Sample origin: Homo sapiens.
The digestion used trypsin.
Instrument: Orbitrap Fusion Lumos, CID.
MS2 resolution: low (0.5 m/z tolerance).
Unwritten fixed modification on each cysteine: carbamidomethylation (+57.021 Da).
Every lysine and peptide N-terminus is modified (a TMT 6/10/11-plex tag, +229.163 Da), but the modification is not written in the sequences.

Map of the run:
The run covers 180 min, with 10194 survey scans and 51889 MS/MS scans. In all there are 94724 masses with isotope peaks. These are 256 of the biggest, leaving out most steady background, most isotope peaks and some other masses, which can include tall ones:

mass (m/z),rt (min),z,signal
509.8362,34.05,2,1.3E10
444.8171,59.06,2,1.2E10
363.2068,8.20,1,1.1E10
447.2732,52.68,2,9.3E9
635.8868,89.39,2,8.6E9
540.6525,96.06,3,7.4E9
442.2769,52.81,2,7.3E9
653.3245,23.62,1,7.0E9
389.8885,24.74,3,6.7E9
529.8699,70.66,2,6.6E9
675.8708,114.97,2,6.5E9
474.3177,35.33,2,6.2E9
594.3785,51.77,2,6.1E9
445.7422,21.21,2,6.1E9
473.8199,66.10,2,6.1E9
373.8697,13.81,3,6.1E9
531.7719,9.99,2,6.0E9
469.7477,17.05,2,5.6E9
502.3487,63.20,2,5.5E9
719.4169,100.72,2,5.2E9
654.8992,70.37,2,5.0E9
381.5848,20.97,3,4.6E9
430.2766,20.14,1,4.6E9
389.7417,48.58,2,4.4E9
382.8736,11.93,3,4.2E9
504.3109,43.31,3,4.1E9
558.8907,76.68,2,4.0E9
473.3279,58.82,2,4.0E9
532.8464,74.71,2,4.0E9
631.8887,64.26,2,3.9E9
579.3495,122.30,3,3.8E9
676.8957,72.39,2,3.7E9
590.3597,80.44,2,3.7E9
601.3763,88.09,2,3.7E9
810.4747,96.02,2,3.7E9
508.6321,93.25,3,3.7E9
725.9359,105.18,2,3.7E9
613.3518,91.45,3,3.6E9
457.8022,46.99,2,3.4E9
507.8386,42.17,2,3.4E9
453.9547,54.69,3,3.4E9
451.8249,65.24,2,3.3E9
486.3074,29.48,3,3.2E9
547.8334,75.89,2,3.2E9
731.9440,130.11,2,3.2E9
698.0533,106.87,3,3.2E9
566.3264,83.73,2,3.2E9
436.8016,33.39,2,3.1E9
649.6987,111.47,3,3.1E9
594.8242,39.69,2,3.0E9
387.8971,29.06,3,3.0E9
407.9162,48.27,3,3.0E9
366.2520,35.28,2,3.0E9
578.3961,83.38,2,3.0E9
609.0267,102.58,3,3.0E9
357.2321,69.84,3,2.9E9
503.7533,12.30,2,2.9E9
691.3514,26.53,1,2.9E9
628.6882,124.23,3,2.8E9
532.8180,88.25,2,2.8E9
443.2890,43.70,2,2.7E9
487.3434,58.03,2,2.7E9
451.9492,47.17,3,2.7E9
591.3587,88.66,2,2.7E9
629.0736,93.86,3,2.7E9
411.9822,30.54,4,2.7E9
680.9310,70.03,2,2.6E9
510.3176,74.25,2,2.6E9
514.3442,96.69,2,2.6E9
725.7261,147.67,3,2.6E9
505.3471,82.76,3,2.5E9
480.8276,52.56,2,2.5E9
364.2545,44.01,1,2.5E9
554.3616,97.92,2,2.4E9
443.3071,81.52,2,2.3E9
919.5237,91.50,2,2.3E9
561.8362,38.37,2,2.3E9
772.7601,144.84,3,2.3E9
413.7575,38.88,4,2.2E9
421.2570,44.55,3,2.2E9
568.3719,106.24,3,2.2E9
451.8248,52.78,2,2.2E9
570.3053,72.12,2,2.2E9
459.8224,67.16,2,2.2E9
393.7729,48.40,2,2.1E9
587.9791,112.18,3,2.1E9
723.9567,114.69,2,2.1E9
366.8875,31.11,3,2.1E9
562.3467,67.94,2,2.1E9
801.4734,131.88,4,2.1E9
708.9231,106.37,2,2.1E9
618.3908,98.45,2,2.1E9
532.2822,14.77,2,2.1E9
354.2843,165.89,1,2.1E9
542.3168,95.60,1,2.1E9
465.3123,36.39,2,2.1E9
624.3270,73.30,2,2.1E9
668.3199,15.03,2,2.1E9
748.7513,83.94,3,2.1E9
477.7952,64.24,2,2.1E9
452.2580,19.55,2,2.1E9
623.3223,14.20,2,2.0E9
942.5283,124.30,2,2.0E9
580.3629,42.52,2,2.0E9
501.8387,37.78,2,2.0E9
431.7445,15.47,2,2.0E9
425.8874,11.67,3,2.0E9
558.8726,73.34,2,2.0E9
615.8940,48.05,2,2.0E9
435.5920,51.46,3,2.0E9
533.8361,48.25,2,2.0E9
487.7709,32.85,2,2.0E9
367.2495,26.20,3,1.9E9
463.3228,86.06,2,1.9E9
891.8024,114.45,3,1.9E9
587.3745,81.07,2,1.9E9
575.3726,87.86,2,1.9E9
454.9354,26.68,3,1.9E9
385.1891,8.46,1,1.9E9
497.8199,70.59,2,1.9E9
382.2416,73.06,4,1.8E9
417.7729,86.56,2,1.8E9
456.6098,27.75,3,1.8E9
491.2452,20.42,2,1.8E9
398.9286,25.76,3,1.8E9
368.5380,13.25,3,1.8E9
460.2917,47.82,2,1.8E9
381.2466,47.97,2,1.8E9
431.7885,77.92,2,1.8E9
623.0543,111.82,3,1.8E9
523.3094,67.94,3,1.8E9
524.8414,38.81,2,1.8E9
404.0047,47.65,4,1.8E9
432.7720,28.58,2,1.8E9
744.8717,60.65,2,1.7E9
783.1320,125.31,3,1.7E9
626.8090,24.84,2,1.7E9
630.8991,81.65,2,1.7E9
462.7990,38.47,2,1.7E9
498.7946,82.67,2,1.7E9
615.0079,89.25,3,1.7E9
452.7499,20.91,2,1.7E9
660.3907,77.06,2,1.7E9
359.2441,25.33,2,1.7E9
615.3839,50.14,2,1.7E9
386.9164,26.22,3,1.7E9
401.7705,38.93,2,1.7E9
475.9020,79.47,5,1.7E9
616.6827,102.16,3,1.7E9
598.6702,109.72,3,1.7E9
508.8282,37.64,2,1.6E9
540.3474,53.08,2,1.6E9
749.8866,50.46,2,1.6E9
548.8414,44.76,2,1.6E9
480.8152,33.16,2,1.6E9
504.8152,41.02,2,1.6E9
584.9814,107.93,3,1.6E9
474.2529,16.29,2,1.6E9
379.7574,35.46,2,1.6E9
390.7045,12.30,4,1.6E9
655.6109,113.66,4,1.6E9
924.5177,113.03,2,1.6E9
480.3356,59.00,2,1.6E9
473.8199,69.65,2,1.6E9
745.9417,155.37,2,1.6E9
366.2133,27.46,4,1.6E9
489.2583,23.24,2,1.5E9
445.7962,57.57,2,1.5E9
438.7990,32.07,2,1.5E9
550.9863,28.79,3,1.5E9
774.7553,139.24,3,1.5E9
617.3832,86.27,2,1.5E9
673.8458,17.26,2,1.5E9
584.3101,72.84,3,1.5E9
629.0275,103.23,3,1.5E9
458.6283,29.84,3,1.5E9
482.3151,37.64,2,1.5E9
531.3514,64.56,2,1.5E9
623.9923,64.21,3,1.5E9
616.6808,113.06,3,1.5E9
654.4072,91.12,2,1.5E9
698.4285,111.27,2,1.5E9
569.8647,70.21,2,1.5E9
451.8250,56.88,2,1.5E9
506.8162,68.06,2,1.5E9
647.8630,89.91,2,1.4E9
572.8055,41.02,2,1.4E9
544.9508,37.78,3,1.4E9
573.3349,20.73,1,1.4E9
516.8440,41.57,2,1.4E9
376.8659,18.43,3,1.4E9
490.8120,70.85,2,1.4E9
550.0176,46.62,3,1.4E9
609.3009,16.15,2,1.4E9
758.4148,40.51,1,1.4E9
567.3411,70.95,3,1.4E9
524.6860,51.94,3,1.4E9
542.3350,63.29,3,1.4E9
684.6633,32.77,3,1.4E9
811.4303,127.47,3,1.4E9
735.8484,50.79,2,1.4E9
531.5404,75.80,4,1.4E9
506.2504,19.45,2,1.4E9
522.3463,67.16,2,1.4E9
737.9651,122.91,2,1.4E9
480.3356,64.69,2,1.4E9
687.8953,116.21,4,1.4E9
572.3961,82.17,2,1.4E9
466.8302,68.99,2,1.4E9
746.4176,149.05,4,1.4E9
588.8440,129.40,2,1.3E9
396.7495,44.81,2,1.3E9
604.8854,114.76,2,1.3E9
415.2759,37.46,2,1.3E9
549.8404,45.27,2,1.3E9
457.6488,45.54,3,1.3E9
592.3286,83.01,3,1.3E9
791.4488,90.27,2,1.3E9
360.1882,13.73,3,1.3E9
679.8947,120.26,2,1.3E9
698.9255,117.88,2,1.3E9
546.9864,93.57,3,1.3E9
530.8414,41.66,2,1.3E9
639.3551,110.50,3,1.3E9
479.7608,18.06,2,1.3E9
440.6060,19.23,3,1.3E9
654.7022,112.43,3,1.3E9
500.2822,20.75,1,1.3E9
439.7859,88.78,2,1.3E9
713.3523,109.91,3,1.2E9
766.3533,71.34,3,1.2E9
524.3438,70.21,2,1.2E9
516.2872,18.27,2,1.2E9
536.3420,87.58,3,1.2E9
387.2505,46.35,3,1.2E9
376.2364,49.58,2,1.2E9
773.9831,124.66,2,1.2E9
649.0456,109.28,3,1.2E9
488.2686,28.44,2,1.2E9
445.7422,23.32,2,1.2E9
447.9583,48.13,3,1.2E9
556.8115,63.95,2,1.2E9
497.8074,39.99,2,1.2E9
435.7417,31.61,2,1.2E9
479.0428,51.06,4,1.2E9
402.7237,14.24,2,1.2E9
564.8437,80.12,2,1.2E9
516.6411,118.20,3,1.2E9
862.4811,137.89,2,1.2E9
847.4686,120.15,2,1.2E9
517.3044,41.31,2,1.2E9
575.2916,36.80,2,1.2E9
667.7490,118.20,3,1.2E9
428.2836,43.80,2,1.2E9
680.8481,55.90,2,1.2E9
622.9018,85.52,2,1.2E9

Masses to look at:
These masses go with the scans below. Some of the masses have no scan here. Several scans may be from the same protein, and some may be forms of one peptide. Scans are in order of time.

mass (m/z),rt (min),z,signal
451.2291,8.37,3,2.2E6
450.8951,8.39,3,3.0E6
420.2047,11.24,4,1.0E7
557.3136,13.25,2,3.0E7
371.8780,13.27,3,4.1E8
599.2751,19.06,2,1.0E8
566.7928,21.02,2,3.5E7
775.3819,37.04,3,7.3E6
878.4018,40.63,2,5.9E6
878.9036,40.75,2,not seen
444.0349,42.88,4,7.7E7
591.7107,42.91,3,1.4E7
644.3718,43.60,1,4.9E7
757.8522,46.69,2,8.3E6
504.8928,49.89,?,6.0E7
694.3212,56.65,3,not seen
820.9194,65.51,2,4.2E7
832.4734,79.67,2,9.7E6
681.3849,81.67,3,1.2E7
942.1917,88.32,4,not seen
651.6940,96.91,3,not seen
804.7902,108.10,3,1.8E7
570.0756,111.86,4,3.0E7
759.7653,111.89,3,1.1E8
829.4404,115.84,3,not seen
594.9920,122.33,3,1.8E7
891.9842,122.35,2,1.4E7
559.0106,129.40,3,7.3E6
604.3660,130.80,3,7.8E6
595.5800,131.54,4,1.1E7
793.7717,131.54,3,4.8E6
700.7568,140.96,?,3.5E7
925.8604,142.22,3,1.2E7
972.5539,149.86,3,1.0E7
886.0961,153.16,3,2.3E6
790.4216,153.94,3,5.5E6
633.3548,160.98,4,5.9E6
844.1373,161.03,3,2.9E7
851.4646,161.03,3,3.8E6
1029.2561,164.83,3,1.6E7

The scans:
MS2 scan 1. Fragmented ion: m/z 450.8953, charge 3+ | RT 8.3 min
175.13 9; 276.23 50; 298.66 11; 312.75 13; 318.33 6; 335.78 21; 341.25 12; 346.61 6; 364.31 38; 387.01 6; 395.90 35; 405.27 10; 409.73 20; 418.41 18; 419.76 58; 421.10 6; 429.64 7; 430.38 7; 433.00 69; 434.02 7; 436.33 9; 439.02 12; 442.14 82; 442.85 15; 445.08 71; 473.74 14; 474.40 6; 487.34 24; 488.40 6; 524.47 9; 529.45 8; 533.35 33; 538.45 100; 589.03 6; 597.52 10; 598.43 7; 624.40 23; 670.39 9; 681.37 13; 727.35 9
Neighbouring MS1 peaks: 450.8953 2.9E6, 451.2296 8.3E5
Peak identities:
175.13,y1
276.23,y2
405.27,y3
533.35,y4
670.39,y5
335.78,y5²⁺
727.35,y6
364.31,y6²⁺
433.00,y7²⁺
487.34,b2
624.40,b3
312.75,b3²⁺
681.37,b4
341.25,b4²⁺
409.73,b5²⁺
473.74,b6²⁺
538.45,b7²⁺
589.03,b8²⁺
529.45,b7-H2O²⁺
445.08,p-H2O³⁺
Candidate: QEHGHQETR
Confidence: 99%
From: Pre-mRNA-splicing factor CWC22 homolog (CWC22, Q9HCG8)

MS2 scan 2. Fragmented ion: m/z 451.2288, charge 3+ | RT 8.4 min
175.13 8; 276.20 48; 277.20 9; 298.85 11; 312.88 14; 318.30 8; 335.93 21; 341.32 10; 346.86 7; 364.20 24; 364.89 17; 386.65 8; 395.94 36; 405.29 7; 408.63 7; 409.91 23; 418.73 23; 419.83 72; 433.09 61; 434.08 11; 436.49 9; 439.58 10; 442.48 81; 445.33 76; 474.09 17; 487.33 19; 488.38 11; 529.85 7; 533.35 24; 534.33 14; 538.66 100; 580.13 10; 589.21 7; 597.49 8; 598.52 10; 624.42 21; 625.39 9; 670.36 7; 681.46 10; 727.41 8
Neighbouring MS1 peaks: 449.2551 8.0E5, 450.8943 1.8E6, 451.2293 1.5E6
Peak identities:
175.13,y1
276.20,y2
405.29,y3
533.35,y4
670.36,y5
335.93,y5²⁺
727.41,y6
364.20,y6²⁺
433.09,y7²⁺
487.33,b2
624.42,b3
312.88,b3²⁺
681.46,b4
341.32,b4²⁺
409.91,b5²⁺
474.09,b6²⁺
538.66,b7²⁺
445.33,p-H2O³⁺
625.39,b3 13C
Candidate: QEHGHQETR with an M+1 precursor
Confidence: 99%
From: Pre-mRNA-splicing factor CWC22 homolog (CWC22, Q9HCG8)

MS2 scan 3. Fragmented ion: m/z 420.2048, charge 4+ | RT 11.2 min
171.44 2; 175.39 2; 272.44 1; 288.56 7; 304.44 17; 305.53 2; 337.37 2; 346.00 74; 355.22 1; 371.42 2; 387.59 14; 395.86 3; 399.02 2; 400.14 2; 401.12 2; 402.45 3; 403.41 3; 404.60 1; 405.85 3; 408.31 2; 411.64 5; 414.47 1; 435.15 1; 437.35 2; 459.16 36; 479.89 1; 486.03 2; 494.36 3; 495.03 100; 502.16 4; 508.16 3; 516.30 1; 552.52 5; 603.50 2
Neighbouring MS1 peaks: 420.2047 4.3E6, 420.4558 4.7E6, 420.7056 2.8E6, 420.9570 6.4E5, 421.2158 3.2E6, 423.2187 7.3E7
Peak identities:
304.44,y2
346.00,y5²⁺
495.03,b7²⁺
459.16,b10³⁺
Candidate: RSPSSEDDRDER
Confidence: 98%
From: Katanin p80 WD40 repeat-containing subunit B1 (KATNB1, Q9BVA0)

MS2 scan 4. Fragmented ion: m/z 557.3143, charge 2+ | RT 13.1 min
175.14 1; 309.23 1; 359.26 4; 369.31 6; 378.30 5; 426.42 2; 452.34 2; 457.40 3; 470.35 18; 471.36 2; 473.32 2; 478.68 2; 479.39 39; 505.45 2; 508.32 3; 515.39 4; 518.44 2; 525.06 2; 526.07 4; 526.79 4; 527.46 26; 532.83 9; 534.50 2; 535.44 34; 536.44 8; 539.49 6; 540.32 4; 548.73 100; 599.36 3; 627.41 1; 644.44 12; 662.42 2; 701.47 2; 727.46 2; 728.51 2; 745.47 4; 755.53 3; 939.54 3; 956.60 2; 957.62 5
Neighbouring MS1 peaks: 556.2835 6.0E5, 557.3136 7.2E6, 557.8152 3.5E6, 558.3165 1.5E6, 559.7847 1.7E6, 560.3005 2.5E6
Peak identities:
175.14,y1
369.31,y3
470.35,y4
599.36,y5
755.53,y6
378.30,y6²⁺
359.26,b1
515.39,b2
644.44,b3
745.47,b4
939.54,b6
452.34,y4-H2O
627.41,b3-NH3
727.46,b4-H2O
548.73,p-H2O²⁺
471.36,y4 13C
Candidate: ERETPPR
Confidence: 98%
From: Splicing factor, proline- and glutamine-rich (SFPQ, P23246)

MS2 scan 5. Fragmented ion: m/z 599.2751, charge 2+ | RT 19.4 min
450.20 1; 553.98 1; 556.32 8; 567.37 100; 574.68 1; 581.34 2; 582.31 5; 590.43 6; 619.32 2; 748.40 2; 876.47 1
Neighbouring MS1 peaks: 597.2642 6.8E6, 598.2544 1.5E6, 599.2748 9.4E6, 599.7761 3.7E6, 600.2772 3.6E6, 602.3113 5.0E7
Peak identities:
748.40,b4
876.47,b5
590.43,p-H2O²⁺
Candidate: EMEEQM[Oxidation]R
Confidence: 90%
From: Splicing factor, proline- and glutamine-rich (SFPQ, P23246)

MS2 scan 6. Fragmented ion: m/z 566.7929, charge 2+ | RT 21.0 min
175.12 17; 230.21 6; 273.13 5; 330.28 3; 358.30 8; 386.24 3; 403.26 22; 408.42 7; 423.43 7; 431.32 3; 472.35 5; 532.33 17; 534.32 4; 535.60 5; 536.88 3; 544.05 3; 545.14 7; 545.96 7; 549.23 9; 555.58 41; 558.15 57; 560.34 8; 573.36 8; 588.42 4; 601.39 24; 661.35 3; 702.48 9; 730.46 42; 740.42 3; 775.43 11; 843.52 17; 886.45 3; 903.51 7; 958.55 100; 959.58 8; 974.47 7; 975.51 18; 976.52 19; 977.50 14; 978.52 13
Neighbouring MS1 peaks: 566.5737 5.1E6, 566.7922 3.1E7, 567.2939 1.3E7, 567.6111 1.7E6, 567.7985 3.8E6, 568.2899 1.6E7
Peak identities:
175.12,y1
403.26,y3
532.33,y4
661.35,y5
775.43,y6
358.30,b1
472.35,b2
601.39,b3
730.46,b4
843.52,b5
958.55,b6
273.13,y2-NH3
386.24,y3-NH3
330.28,a1
573.36,a3
702.48,a4
558.15,p-H2O²⁺
959.58,b6 13C
Candidate: QNEELDR
Confidence: 99%
From: Structural maintenance of chromosomes protein 5 (SMC5, Q8IY18)

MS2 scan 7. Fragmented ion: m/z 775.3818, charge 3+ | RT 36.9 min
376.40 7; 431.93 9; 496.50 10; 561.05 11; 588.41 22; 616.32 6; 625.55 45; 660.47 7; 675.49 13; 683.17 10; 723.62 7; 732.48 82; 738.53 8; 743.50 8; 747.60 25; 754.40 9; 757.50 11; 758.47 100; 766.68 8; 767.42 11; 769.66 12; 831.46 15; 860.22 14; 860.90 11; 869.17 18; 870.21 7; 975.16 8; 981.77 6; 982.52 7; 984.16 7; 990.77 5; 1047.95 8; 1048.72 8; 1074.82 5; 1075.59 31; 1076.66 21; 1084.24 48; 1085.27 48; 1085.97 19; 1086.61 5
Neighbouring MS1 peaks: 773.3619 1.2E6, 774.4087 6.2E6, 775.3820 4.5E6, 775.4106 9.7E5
Peak identities:
376.40,y1
431.93,y3²⁺
496.50,y4²⁺
561.05,y5²⁺
625.55,y6²⁺
683.17,y7²⁺
747.60,y8²⁺
869.17,y10²⁺
990.77,y12²⁺
588.41,b3
831.46,b5
1075.59,b7
975.16,b12²⁺
738.53,y8-H2O²⁺
860.22,y10-H2O²⁺
981.77,y12-H2O²⁺
769.66,p-H2O³⁺
1076.66,b7 13C
Candidate: DQDQDEDEEEKEK
Confidence: 99%
From: General transcription factor IIF subunit 1 (GTF2F1, P35269)

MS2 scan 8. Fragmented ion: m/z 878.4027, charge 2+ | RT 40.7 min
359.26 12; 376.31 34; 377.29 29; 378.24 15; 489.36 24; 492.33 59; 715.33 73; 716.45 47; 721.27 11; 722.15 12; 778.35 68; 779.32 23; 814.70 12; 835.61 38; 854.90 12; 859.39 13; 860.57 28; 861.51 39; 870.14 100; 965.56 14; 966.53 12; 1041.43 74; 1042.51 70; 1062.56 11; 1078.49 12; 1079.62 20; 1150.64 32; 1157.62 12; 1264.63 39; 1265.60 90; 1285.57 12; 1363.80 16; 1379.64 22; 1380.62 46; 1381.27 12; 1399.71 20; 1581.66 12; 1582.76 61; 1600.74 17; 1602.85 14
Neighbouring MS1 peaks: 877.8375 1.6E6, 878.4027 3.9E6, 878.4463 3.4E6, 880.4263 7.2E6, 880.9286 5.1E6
Peak identities:
492.33,y4
1041.43,y9
715.33,b4
965.56,b6
1078.49,b7
1264.63,b9
1379.64,b10
1581.66,b12
359.26,y3-H2O
Candidate: QNQDSYLADDSDR
Confidence: 99%
From: Nuclear receptor-interacting protein 1 (NRIP1, P48552)

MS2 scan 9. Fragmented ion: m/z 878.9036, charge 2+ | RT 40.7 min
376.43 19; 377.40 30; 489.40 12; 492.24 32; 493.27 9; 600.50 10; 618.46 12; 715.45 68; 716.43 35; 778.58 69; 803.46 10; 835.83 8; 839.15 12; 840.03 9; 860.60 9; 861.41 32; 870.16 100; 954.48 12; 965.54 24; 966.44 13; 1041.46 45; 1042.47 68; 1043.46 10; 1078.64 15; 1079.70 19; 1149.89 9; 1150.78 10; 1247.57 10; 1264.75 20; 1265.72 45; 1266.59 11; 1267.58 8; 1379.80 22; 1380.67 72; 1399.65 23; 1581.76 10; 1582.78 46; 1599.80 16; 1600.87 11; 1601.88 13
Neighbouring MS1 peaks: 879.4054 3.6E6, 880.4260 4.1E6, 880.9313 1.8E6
Peak identities:
377.40,y3
492.24,y4
954.48,y8
1041.46,y9
600.50,b3
715.45,b4
965.54,b6
1078.64,b7
1264.75,b9
1379.80,b10
1581.76,b12
1247.57,b9-NH3
493.27,y4 13C
716.43,b4 13C
966.44,b6 13C
Candidate: QNQDSYLADDSDR with an M+1 precursor
Confidence: 99%
From: Nuclear receptor-interacting protein 1 (NRIP1, P48552)

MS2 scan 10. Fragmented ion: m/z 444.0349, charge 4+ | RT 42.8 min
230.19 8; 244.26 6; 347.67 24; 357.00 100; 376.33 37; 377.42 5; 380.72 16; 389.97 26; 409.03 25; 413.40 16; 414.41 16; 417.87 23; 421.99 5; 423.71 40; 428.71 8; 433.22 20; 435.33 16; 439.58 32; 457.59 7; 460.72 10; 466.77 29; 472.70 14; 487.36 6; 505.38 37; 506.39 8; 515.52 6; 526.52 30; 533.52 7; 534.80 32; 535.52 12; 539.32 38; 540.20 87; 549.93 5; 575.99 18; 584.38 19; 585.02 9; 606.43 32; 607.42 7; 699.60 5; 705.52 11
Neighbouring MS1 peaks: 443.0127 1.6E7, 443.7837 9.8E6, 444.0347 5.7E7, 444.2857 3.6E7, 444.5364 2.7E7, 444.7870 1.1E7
Peak identities:
376.33,y1
505.38,y2
606.43,y3
705.52,y4
417.87,y5²⁺
421.99,b3²⁺
534.80,b5²⁺
357.00,b5³⁺
584.38,b6²⁺
423.71,b7³⁺
699.60,b8²⁺
487.36,y2-H2O
409.03,y5-H2O²⁺
439.58,p-H2O⁴⁺
377.42,y1 13C
506.39,y2 13C
607.42,y3 13C
Candidate: RKVPEVTEK
Confidence: 99%
From: Protein cholesin (CHLSN, Q9BRJ6)

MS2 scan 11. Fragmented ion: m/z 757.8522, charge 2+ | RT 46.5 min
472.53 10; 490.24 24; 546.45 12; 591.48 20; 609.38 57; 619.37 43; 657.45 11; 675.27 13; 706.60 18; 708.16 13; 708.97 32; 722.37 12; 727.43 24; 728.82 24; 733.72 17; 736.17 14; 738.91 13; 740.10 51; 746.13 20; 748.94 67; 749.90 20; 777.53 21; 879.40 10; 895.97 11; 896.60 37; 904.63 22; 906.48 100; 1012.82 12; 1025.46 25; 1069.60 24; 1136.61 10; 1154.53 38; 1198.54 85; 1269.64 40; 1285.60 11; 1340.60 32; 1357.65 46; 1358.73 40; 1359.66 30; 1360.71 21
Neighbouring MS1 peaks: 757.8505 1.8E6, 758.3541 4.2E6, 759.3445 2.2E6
Peak identities:
609.38,y5
896.60,y8
1025.46,y9
1154.53,y10
490.24,b2
619.37,b3
777.53,b5
906.48,b6
1069.60,b7
1198.54,b8
1269.64,b9
1340.60,b10
879.40,y8-NH3
1136.61,y10-H2O
591.48,a3 or y5-H2O
748.94,p-H2O²⁺
Candidate: MEESAEYEAAR
Confidence: 99%
From: Transcriptional adapter 2-beta (TADA2B, Q86TJ2)

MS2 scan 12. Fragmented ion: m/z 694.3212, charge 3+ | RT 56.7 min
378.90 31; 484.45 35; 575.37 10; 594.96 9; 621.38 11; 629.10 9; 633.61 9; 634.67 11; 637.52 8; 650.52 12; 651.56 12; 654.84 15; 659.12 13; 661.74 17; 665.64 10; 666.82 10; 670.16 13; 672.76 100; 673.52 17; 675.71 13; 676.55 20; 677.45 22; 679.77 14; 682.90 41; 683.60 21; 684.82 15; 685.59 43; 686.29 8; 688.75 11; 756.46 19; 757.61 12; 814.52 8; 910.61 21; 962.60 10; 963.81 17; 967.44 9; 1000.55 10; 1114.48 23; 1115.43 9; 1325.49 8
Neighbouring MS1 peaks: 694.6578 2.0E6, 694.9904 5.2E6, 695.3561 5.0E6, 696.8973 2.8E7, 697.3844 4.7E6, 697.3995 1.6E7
Peak identities:
659.12,y5
756.46,y6
378.90,y6²⁺
967.44,y8
484.45,y8²⁺
634.67,y11²⁺
814.52,b5
1000.55,b7
1114.48,b8
1325.49,b10
910.61,b14²⁺
682.90,y12-H2O²⁺
1115.43,b8 13C
Candidate: DEPQDGENPNPPNWSR
Confidence: 90%
From: Nitric oxide-associated protein 1 (NOA1, Q8NC60)

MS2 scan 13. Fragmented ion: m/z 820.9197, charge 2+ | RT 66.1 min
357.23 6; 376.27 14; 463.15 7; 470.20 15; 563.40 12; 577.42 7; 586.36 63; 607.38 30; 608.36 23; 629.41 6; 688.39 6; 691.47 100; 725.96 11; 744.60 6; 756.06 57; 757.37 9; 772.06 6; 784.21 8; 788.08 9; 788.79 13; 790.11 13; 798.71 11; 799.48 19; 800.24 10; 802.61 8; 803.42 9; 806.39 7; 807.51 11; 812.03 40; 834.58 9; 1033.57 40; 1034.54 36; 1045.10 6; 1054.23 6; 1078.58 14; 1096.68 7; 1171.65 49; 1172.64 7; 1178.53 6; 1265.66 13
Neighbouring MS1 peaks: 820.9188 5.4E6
Peak identities: no ion series assigned
Candidate: unidentified

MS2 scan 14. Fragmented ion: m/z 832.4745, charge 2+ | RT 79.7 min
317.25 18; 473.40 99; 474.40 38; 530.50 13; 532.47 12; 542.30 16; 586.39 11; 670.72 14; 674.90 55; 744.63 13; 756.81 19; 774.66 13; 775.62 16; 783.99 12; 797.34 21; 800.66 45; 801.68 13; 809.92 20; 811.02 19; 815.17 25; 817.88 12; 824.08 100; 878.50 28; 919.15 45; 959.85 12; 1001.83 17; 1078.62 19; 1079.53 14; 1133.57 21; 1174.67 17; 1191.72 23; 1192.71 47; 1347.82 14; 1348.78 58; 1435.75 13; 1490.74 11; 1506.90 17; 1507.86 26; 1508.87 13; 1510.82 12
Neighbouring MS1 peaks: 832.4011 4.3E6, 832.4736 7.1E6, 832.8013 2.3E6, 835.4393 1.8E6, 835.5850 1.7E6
Peak identities:
473.40,y2
586.39,y3
774.66,y5
1347.82,y11
317.25,b1
542.30,b4
1078.62,b9
1191.72,b10
1174.67,b10-NH3
474.40,y2 13C
1079.53,b9 13C
Candidate: SPGASNFSTLPK
Confidence: 90%
From: Ubiquitin carboxyl-terminal hydrolase 15 (USP15, Q9Y4E8)

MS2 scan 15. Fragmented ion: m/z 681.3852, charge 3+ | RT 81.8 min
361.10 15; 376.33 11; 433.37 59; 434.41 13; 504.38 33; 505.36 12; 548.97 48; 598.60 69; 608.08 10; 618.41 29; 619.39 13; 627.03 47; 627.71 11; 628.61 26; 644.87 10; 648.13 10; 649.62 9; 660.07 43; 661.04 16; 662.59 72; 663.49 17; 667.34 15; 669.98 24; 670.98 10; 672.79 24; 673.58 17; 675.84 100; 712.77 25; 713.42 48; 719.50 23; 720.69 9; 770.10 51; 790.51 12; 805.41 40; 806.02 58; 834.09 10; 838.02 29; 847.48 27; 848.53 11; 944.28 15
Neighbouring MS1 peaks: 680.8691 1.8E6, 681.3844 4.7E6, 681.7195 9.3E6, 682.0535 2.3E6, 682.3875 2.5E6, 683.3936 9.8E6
Peak identities:
376.33,y1
433.37,y2
504.38,y3
618.41,y4
719.50,y5
790.51,y6
847.48,y7
548.97,b7²⁺
598.60,b8²⁺
627.03,b9²⁺
662.59,b10²⁺
770.10,b12²⁺
805.41,b13²⁺
834.09,b14²⁺
434.41,y2 13C
505.36,y3 13C
619.39,y4 13C
720.69,y5 13C
848.53,y7 13C
Candidate: YRGDVYLVGATNAGK
Confidence: 99%
From: Nitric oxide-associated protein 1 (NOA1, Q8NC60)

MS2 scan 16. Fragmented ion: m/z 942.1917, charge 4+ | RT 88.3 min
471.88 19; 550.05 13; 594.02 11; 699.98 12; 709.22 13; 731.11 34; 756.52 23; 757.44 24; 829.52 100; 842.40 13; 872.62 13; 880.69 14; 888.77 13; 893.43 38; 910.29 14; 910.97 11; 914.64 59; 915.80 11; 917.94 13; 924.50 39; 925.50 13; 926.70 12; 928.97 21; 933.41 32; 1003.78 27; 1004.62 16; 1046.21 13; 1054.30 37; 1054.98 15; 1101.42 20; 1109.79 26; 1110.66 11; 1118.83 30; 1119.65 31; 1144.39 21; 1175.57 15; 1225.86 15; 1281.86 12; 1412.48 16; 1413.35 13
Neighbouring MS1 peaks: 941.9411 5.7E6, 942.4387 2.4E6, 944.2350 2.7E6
Peak identities:
471.88,y6²⁺
550.05,y7²⁺
731.11,y10²⁺
888.77,y13²⁺
1054.30,y16²⁺
1118.83,y17²⁺
1225.86,y19²⁺
757.44,b5
872.62,b6
594.02,b9²⁺
880.69,b14²⁺
1046.21,b17²⁺
1412.48,b23²⁺
924.50,y6-H2O
928.97,b15-H2O²⁺
1003.78,y15²⁺ or y24³⁺
925.50,y6-H2O 13C
Candidate: ADNNIDANEETLETDDTTICSDRPPENEK with an M+1 precursor
Confidence: 85%
Lower-ranked matches: ADNNIDANEETLETDDTTICSDRPPEN[Deamidated]EK (prob. 5%)
Either deamidation, or the instrument picked a heavier isotope.
From: Activating transcription factor 7-interacting protein 1 (ATF7IP, Q6VMQ6)

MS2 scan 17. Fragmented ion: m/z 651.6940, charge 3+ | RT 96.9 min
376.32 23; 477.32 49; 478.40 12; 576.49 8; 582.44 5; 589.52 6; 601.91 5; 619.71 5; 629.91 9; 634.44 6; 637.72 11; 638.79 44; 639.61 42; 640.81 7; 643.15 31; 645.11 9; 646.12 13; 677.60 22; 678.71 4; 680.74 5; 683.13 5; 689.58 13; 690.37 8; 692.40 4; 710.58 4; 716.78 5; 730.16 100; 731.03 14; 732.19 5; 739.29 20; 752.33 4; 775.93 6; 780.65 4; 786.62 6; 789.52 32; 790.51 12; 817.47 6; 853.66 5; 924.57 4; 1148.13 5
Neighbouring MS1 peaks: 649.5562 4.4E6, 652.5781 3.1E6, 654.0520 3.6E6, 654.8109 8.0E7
Peak identities: no ion series assigned
Candidate: unassigned

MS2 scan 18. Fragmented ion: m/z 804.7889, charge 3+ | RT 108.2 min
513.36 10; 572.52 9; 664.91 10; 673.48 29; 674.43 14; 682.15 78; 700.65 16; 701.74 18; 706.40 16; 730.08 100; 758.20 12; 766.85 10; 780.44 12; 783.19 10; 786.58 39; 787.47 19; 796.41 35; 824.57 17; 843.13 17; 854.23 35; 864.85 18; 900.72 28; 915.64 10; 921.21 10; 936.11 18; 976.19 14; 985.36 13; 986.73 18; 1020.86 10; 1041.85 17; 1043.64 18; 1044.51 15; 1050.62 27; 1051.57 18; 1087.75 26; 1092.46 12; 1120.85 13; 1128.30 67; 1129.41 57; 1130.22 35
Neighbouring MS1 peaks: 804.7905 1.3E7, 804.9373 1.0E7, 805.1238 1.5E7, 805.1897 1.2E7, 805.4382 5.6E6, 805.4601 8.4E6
Peak identities:
706.40,y4
682.15,y8²⁺
864.85,y11²⁺
921.21,y12²⁺
985.36,y13²⁺
1041.85,y14²⁺
572.52,b3
1050.62,b7
796.41,b10²⁺
854.23,b11²⁺
1051.57,b7 13C
Candidate: TLQISYDALKDENSK
Confidence: 99%
From: Endosome-associated-trafficking regulator 1 (ENTR1, Q96C92)

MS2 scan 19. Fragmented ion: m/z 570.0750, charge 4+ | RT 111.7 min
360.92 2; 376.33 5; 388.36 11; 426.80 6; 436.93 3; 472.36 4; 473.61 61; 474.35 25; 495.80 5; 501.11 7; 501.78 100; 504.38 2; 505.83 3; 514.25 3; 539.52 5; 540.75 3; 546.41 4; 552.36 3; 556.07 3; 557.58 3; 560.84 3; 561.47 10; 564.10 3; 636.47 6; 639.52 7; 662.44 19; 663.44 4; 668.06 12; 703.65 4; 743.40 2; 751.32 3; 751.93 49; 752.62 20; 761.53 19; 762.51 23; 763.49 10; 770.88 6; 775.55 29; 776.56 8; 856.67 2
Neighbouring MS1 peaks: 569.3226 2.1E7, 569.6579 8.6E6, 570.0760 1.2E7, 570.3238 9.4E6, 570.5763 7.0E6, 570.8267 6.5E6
Peak identities:
376.33,y1
668.06,y7²⁺
703.65,y8²⁺
751.93,y9²⁺
501.78,y9³⁺
662.44,b4
775.55,b5
472.36,b7²⁺
388.36,a2 or b5²⁺
663.44,b4 13C
776.56,b5 13C
Candidate: DAVFIPAGWDNEKK
Confidence: 99%
From: Cytoplasmic dynein 1 light intermediate chain 2 (DYNC1LI2, O43237)

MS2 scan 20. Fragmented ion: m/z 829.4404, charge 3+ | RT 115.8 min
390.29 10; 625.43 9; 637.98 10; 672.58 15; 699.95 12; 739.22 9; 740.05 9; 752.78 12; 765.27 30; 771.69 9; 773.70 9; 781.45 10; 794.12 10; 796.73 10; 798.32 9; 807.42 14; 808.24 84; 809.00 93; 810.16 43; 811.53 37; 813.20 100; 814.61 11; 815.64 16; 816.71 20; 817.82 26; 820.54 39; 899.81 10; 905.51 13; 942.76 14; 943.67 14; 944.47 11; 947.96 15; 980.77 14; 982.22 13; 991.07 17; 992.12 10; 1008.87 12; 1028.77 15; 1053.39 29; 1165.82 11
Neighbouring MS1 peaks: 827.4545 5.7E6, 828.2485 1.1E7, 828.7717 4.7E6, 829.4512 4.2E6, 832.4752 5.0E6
Peak identities: no ion series assigned
Candidate: no reliable match

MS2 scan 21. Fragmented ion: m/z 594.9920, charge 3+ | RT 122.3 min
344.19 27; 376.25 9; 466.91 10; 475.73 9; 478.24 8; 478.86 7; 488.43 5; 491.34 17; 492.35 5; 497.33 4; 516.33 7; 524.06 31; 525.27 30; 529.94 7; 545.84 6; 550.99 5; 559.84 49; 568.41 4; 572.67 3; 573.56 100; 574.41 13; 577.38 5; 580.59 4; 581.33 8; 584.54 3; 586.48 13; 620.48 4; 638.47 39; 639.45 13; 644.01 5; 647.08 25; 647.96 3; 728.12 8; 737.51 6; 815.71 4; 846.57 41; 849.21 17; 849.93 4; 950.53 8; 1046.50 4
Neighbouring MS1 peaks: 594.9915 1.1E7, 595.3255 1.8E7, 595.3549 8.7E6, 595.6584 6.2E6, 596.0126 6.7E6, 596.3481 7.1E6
Peak identities:
376.25,y1
491.34,y2
638.47,y3
737.51,y4
488.43,b6²⁺
1046.50,b7
524.06,b7²⁺
573.56,b8²⁺
647.08,b9²⁺
620.48,y3-H2O
950.53,y6-H2O
475.73,y6-H2O²⁺
492.35,y2 13C
639.45,y3 13C
Candidate: LCALQCAVFDK
Confidence: 99%
From: Activating transcription factor 7-interacting protein 1 (ATF7IP, Q6VMQ6)

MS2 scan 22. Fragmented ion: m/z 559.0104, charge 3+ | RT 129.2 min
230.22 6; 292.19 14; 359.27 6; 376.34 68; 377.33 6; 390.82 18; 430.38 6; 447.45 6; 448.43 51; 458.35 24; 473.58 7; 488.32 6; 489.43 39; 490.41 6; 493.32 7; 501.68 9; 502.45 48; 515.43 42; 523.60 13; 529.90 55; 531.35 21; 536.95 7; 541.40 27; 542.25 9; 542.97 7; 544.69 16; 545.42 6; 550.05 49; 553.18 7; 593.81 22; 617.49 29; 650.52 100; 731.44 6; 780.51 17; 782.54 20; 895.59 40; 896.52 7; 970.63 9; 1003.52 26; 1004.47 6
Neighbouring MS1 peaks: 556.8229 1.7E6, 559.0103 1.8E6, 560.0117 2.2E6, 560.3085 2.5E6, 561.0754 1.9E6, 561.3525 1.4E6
Peak identities:
376.34,y1
489.43,y2
617.49,y3
780.51,y4
390.82,y4²⁺
447.45,y5²⁺
782.54,b5
895.59,b6
448.43,b6²⁺
529.90,b7²⁺
593.81,b8²⁺
650.52,b9²⁺
359.27,y1-NH3
553.18,p-H2O³⁺
377.33,y1 13C
490.41,y2 13C
896.52,b6 13C
Candidate: LPDINIYQLK
Confidence: 99%
From: Histone-lysine N-methyltransferase SMYD3 (SMYD3, Q9H7B4)

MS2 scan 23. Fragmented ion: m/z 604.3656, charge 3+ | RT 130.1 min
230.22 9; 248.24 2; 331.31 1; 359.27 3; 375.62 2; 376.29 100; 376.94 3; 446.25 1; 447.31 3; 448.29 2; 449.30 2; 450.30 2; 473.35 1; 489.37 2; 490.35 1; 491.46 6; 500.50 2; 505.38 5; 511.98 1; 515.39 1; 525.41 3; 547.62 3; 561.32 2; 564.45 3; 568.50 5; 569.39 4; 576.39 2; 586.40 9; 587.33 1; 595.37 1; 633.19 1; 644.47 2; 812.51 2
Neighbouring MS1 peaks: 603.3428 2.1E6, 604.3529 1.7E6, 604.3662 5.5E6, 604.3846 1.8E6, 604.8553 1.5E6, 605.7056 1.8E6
Peak identities:
376.29,y1
586.40,b3
812.51,b5
359.27,y1-NH3
491.46,y7-H2O²⁺
587.33,b3 13C
Candidate: VPCILPIIENGK
Confidence: 45%
From: ERBB receptor feedback inhibitor 1 (ERRFI1, Q9UJM3), if the peptide is right

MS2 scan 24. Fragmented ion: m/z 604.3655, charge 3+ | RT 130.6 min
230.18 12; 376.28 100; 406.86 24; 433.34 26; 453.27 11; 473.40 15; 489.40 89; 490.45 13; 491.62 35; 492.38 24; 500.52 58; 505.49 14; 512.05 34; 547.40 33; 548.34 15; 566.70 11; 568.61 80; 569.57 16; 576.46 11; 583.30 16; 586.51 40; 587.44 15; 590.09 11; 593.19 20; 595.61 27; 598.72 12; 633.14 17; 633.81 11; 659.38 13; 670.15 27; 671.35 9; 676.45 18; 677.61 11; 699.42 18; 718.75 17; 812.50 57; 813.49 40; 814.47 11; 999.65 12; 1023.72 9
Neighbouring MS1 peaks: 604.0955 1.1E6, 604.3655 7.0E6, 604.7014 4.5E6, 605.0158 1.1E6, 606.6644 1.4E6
Peak identities:
376.28,y1
433.34,y2
547.40,y3
676.45,y4
999.65,y7
500.52,y7²⁺
586.51,b3
699.42,b4
812.50,b5
512.05,b7²⁺
568.61,b8²⁺
633.14,b9²⁺
718.75,b11²⁺
659.38,y4-NH3
598.72,p-H2O³⁺
548.34,y3 13C
587.44,b3 13C
Candidate: VPCILPIIENGK
Confidence: 99%
From: ERBB receptor feedback inhibitor 1 (ERRFI1, Q9UJM3)

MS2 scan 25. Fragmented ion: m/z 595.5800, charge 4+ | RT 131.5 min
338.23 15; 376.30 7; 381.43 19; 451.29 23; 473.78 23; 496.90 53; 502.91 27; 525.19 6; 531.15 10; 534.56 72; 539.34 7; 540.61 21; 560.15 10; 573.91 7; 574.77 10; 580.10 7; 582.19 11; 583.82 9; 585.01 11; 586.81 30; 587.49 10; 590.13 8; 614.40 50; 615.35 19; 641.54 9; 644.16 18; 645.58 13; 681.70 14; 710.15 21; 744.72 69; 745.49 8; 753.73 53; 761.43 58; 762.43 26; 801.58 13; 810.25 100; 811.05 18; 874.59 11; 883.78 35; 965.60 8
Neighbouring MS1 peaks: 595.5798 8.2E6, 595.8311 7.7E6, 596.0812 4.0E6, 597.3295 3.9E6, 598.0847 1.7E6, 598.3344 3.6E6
Peak identities:
338.23,y2
451.29,y3
614.40,y4
761.43,y5
381.43,y5²⁺
874.59,y6
645.58,b9²⁺
710.15,b10²⁺
473.78,b10³⁺
753.73,b11²⁺
502.91,b11³⁺
810.25,b12²⁺
540.61,b12³⁺
883.78,b13²⁺
681.70,b15³⁺
744.72,b11-H2O²⁺
615.35,y4 13C
762.43,y5 13C
Candidate: HNLLRPETVESLFYLYR
Confidence: 90%
From: Endoplasmic reticulum mannosyl-oligosaccharide 1,2-alpha-mannosidase (MAN1B1, Q9UKM7)

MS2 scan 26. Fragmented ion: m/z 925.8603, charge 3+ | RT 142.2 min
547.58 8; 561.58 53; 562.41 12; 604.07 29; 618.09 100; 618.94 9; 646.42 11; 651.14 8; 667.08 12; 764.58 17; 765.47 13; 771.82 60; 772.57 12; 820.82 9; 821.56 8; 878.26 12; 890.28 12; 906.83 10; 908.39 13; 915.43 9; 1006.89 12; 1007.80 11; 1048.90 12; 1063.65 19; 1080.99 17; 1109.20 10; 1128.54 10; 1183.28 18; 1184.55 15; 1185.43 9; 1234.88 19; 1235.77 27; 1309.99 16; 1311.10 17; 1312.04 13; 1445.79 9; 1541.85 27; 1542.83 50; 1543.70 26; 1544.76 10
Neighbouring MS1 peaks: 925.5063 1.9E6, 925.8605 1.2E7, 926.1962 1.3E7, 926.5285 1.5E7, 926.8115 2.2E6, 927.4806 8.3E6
Peak identities:
908.39,y7
1541.85,y13
771.82,y13²⁺
1006.89,y15²⁺
561.58,b5²⁺
1234.88,b6
618.09,b6²⁺
878.26,b11²⁺
1184.55,b16²⁺
1183.28,y18-H2O²⁺
764.58,b4 or b9²⁺
Candidate: YELEKLPPVLNLQELEAYR
Confidence: 90%
From: Syndetin (VPS50, Q96JG6)

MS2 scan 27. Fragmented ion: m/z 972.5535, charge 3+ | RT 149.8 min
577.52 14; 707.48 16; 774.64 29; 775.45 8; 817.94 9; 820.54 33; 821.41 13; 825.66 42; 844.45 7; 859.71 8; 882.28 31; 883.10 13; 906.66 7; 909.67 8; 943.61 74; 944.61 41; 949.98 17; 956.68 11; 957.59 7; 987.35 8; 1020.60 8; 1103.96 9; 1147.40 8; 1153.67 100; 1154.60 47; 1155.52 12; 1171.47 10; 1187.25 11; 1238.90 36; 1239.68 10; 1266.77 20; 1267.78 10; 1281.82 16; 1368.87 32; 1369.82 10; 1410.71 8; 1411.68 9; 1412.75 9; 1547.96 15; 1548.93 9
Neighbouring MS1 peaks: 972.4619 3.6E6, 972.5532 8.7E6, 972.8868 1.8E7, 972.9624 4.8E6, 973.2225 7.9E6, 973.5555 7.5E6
Peak identities:
1153.67,y14
577.52,y14²⁺
1266.77,y15
1547.96,y18
774.64,y18²⁺
817.94,y19²⁺
987.35,y23²⁺
844.45,b6
943.61,b7
1281.82,b11
1368.87,b12
825.66,b15²⁺
882.28,b16²⁺
944.61,b7 13C
1154.60,y14 13C
1267.78,y15 13C
1369.82,b12 13C
1548.93,y18 13C
Candidate: ETSLLAVPGALSPLAIPNAAAAAAAAAAGR
Confidence: 60%
From: Polypyrimidine tract-binding protein 2 (PTBP2, Q9UKA9), if the peptide is right

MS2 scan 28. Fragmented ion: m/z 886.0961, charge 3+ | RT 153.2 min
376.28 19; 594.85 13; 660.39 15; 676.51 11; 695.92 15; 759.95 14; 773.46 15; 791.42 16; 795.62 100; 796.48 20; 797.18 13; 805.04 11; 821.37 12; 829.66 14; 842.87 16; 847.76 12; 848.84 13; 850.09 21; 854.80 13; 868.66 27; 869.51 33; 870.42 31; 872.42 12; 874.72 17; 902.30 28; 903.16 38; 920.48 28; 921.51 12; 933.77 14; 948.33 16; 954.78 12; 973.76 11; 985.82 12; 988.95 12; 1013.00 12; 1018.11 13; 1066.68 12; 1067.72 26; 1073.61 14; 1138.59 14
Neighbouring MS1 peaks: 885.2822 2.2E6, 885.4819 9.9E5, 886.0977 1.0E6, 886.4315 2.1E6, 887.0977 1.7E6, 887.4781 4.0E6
Peak identities:
376.28,y1
676.51,y3
791.42,y4
920.48,y5
1138.59,y7
594.85,b9²⁺
695.92,b11²⁺
759.95,b12²⁺
795.62,b13²⁺
933.77,b15²⁺
773.46,y4-H2O
1013.00,y15-H2O²⁺
660.39,b10²⁺ or y9-H2O²⁺
921.51,y5 13C
Candidate: DVLGMAQDEMAQAFEDWNK
Confidence: 90%
From: 6-phosphogluconate dehydrogenase, decarboxylating (PGD, P52209)

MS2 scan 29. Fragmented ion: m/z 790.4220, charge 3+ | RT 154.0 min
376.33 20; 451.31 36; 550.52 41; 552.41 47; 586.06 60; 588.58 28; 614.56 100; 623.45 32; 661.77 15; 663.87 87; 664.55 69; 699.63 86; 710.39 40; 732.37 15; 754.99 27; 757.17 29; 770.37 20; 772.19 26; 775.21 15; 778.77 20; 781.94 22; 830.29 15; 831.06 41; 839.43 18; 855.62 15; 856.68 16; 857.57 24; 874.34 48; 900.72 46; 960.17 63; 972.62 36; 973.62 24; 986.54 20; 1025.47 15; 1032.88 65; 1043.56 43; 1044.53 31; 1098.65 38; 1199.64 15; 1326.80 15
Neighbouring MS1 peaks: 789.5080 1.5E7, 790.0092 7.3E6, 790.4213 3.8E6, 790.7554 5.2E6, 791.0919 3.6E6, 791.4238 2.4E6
Peak identities:
451.31,y3
552.41,y4
623.45,y5
710.39,y6
972.62,y8
1043.56,y9
1199.64,y11
986.54,b7
586.06,b9²⁺
614.56,b10²⁺
1326.80,b11
663.87,b11²⁺
699.63,b12²⁺
874.34,b15²⁺
960.17,b17²⁺
855.62,y16-H2O²⁺
900.72,b16-H2O²⁺
1032.88,b18-H2O²⁺
757.17,b13²⁺ or y14²⁺
839.43,y7-H2O or b6-H2O
857.57,y7 or b6
973.62,y8 13C
1044.53,y9 13C
Candidate: LGELQSELAGVADFSATYLR
Confidence: 99%
From: Integrator complex subunit 4 (INTS4, Q96HW7)

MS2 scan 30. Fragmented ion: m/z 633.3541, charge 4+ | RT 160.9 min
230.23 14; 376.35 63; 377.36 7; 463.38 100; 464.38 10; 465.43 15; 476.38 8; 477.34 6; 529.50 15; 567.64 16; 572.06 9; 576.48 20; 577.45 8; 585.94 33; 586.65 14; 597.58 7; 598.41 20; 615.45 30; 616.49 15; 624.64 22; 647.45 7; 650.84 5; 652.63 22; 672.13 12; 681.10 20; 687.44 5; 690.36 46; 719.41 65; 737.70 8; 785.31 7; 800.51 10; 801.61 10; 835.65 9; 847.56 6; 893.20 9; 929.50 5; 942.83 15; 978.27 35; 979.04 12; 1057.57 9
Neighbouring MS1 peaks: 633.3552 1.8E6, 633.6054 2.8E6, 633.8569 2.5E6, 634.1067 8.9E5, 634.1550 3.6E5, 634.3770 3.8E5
Peak identities:
376.35,y1
463.38,y2
576.48,y3
647.45,y4
681.10,y10²⁺
737.70,y11²⁺
687.44,b4
800.51,b5
929.50,b6
465.43,b6²⁺
1057.57,b7
529.50,b7²⁺
585.94,b8²⁺
650.84,b9²⁺
835.65,b12²⁺
893.20,b13²⁺
942.83,b14²⁺
978.27,b15²⁺
672.13,y10-H2O²⁺
377.36,y1 13C
464.38,y2 13C
577.45,y3 13C
Candidate: LQDTLEQIEEQLDVALSK
Confidence: 99%
From: Syndetin (VPS50, Q96JG6)

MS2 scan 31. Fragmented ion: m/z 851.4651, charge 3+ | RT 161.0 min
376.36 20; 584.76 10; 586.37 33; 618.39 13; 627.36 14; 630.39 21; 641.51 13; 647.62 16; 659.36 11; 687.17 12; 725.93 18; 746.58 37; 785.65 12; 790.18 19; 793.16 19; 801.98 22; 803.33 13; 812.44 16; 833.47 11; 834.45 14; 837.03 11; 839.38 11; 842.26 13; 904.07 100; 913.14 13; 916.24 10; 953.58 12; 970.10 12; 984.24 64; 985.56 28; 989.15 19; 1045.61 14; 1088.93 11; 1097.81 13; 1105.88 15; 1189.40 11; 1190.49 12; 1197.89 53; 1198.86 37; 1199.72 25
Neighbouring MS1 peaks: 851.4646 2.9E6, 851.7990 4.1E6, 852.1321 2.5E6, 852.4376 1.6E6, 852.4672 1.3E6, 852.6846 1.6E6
Peak identities:
376.36,y1
647.62,y4
746.58,y5
627.36,y9²⁺
812.44,y12²⁺
984.24,y15²⁺
1105.88,y17²⁺
586.37,b3
904.07,b13²⁺
953.58,b14²⁺
989.15,b15²⁺
1045.61,b16²⁺
630.39,y4-NH3
641.51,b9-H2O²⁺
Candidate: LQDTLEQIEEQLDVALSK with a sodium ion in place of a proton (+21.982 Da); the site is not settled
Confidence: 40%
From: Syndetin (VPS50, Q96JG6), if the peptide is right

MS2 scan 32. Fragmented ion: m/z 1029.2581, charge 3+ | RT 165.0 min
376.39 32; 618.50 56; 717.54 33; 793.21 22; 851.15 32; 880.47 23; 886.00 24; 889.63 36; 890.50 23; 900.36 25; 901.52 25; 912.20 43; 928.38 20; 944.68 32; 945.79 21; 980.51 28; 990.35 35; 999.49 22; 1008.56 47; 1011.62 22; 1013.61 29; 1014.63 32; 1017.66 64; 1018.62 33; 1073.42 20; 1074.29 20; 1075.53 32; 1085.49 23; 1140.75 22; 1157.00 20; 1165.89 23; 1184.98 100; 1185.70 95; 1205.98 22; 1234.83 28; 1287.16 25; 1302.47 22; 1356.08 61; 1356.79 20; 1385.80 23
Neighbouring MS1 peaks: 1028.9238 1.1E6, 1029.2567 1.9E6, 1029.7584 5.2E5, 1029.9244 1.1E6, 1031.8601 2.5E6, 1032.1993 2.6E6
Peak identities:
376.39,y1
618.50,y3
717.54,y4
944.68,y6
889.63,b7
851.15,b15²⁺
1014.63,b18²⁺
1184.98,b21²⁺
890.50,b7 13C
945.79,y6 13C
Candidate: TSVDSAVAINDLSVVVDLLNIVNQK with an M+1 precursor
Confidence: 45%
Lower-ranked matches: TSVDSAVAINDLSVVVDLLN[Deamidated]IVNQK (prob. 40%)
Either deamidation, or the instrument picked a heavier isotope.
From: Katanin p80 WD40 repeat-containing subunit B1 (KATNB1, Q9BVA0)

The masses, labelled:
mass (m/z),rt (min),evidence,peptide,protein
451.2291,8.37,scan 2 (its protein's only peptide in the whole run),QEHGHQETR with an M+1 precursor,CWC22 (rests on one peptide)
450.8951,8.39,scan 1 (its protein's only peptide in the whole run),QEHGHQETR,CWC22 (rests on one peptide)
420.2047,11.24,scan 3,RSPSSEDDRDER,KATNB1
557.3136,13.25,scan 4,ERETPPR,SFPQ
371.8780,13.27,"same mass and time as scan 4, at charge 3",ERETPPR,SFPQ
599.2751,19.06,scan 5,EMEEQM[Oxidation]R,SFPQ
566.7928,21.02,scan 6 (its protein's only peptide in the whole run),QNEELDR,SMC5 (rests on one peptide)
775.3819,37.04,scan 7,DQDQDEDEEEKEK,GTF2F1
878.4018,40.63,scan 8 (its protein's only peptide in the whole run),QNQDSYLADDSDR,NRIP1 (rests on one peptide)
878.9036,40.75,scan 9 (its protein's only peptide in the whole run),QNQDSYLADDSDR with an M+1 precursor,NRIP1 (rests on one peptide)
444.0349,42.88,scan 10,RKVPEVTEK,CHLSN
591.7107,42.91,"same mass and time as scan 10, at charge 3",RKVPEVTEK,CHLSN
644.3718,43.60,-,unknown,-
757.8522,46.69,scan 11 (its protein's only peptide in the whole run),MEESAEYEAAR,TADA2B (rests on one peptide)
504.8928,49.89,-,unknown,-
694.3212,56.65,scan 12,DEPQDGENPNPPNWSR,NOA1
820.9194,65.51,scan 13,unknown,-
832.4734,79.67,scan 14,SPGASNFSTLPK,USP15
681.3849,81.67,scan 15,YRGDVYLVGATNAGK,NOA1
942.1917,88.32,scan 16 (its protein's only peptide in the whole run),ADNNIDANEETLETDDTTICSDRPPENEK with an M+1 precursor,ATF7IP (rests on one peptide)
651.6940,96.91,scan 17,unknown,-
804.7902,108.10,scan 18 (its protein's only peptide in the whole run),TLQISYDALKDENSK,ENTR1 (rests on one peptide)
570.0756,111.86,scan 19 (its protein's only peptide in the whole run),DAVFIPAGWDNEKK,DYNC1LI2 (rests on one peptide)
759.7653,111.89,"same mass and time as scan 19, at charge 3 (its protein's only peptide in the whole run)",DAVFIPAGWDNEKK,DYNC1LI2 (rests on one peptide)
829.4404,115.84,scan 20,unknown,-
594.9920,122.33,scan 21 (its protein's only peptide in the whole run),LCALQCAVFDK,ATF7IP (rests on one peptide)
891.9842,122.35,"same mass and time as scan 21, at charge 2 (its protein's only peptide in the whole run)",LCALQCAVFDK,ATF7IP (rests on one peptide)
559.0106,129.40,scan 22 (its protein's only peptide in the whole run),LPDINIYQLK,SMYD3 (rests on one peptide)
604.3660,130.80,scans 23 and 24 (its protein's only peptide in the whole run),VPCILPIIENGK,ERRFI1 (rests on one peptide)
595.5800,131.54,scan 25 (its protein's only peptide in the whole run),HNLLRPETVESLFYLYR,MAN1B1 (rests on one peptide)
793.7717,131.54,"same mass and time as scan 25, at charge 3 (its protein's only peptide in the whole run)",HNLLRPETVESLFYLYR,MAN1B1 (rests on one peptide)
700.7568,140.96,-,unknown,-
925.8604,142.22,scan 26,YELEKLPPVLNLQELEAYR,VPS50
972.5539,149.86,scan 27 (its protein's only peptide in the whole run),ETSLLAVPGALSPLAIPNAAAAAAAAAAGR (uncertain),"PTBP2, if the peptide is right (rests on one peptide)"
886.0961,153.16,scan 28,DVLGMAQDEMAQAFEDWNK,PGD
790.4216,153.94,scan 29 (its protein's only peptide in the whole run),LGELQSELAGVADFSATYLR,INTS4 (rests on one peptide)
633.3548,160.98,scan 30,LQDTLEQIEEQLDVALSK,VPS50
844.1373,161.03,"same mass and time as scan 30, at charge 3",LQDTLEQIEEQLDVALSK,VPS50
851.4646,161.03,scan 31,LQDTLEQIEEQLDVALSK with a sodium ion in place of a proton (+21.982 Da) (unlocalised) (only a guess),"VPS50, if the peptide is right"
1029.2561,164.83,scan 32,TSVDSAVAINDLSVVVDLLNIVNQK with an M+1 precursor (uncertain),KATNB1

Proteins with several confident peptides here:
- Scans 3 and 32: 2 peptides of Katanin p80 WD40 repeat-containing subunit B1 (KATNB1, Q9BVA0). These scans cover residues 359-370 and 523-547 of its 655 residues.
- Scans 4 and 5: 2 peptides of Splicing factor, proline- and glutamine-rich (SFPQ, P23246). These scans cover residues 473-479 and 584-590 of its 707 residues.
- Scans 12 and 15: 2 peptides of Nitric oxide-associated protein 1 (NOA1, Q8NC60). These scans cover residues 292-307 and 337-351 of its 698 residues.
- Scans 16 and 21: 2 peptides of Activating transcription factor 7-interacting protein 1 (ATF7IP, Q6VMQ6). These scans cover residues 341-369 and 607-617 of its 1270 residues.
- Scans 26 and 30: 2 peptides of Syndetin (VPS50, Q96JG6). These scans cover residues 72-90 and 226-243 of its 964 residues. Scan 31 may belong here too.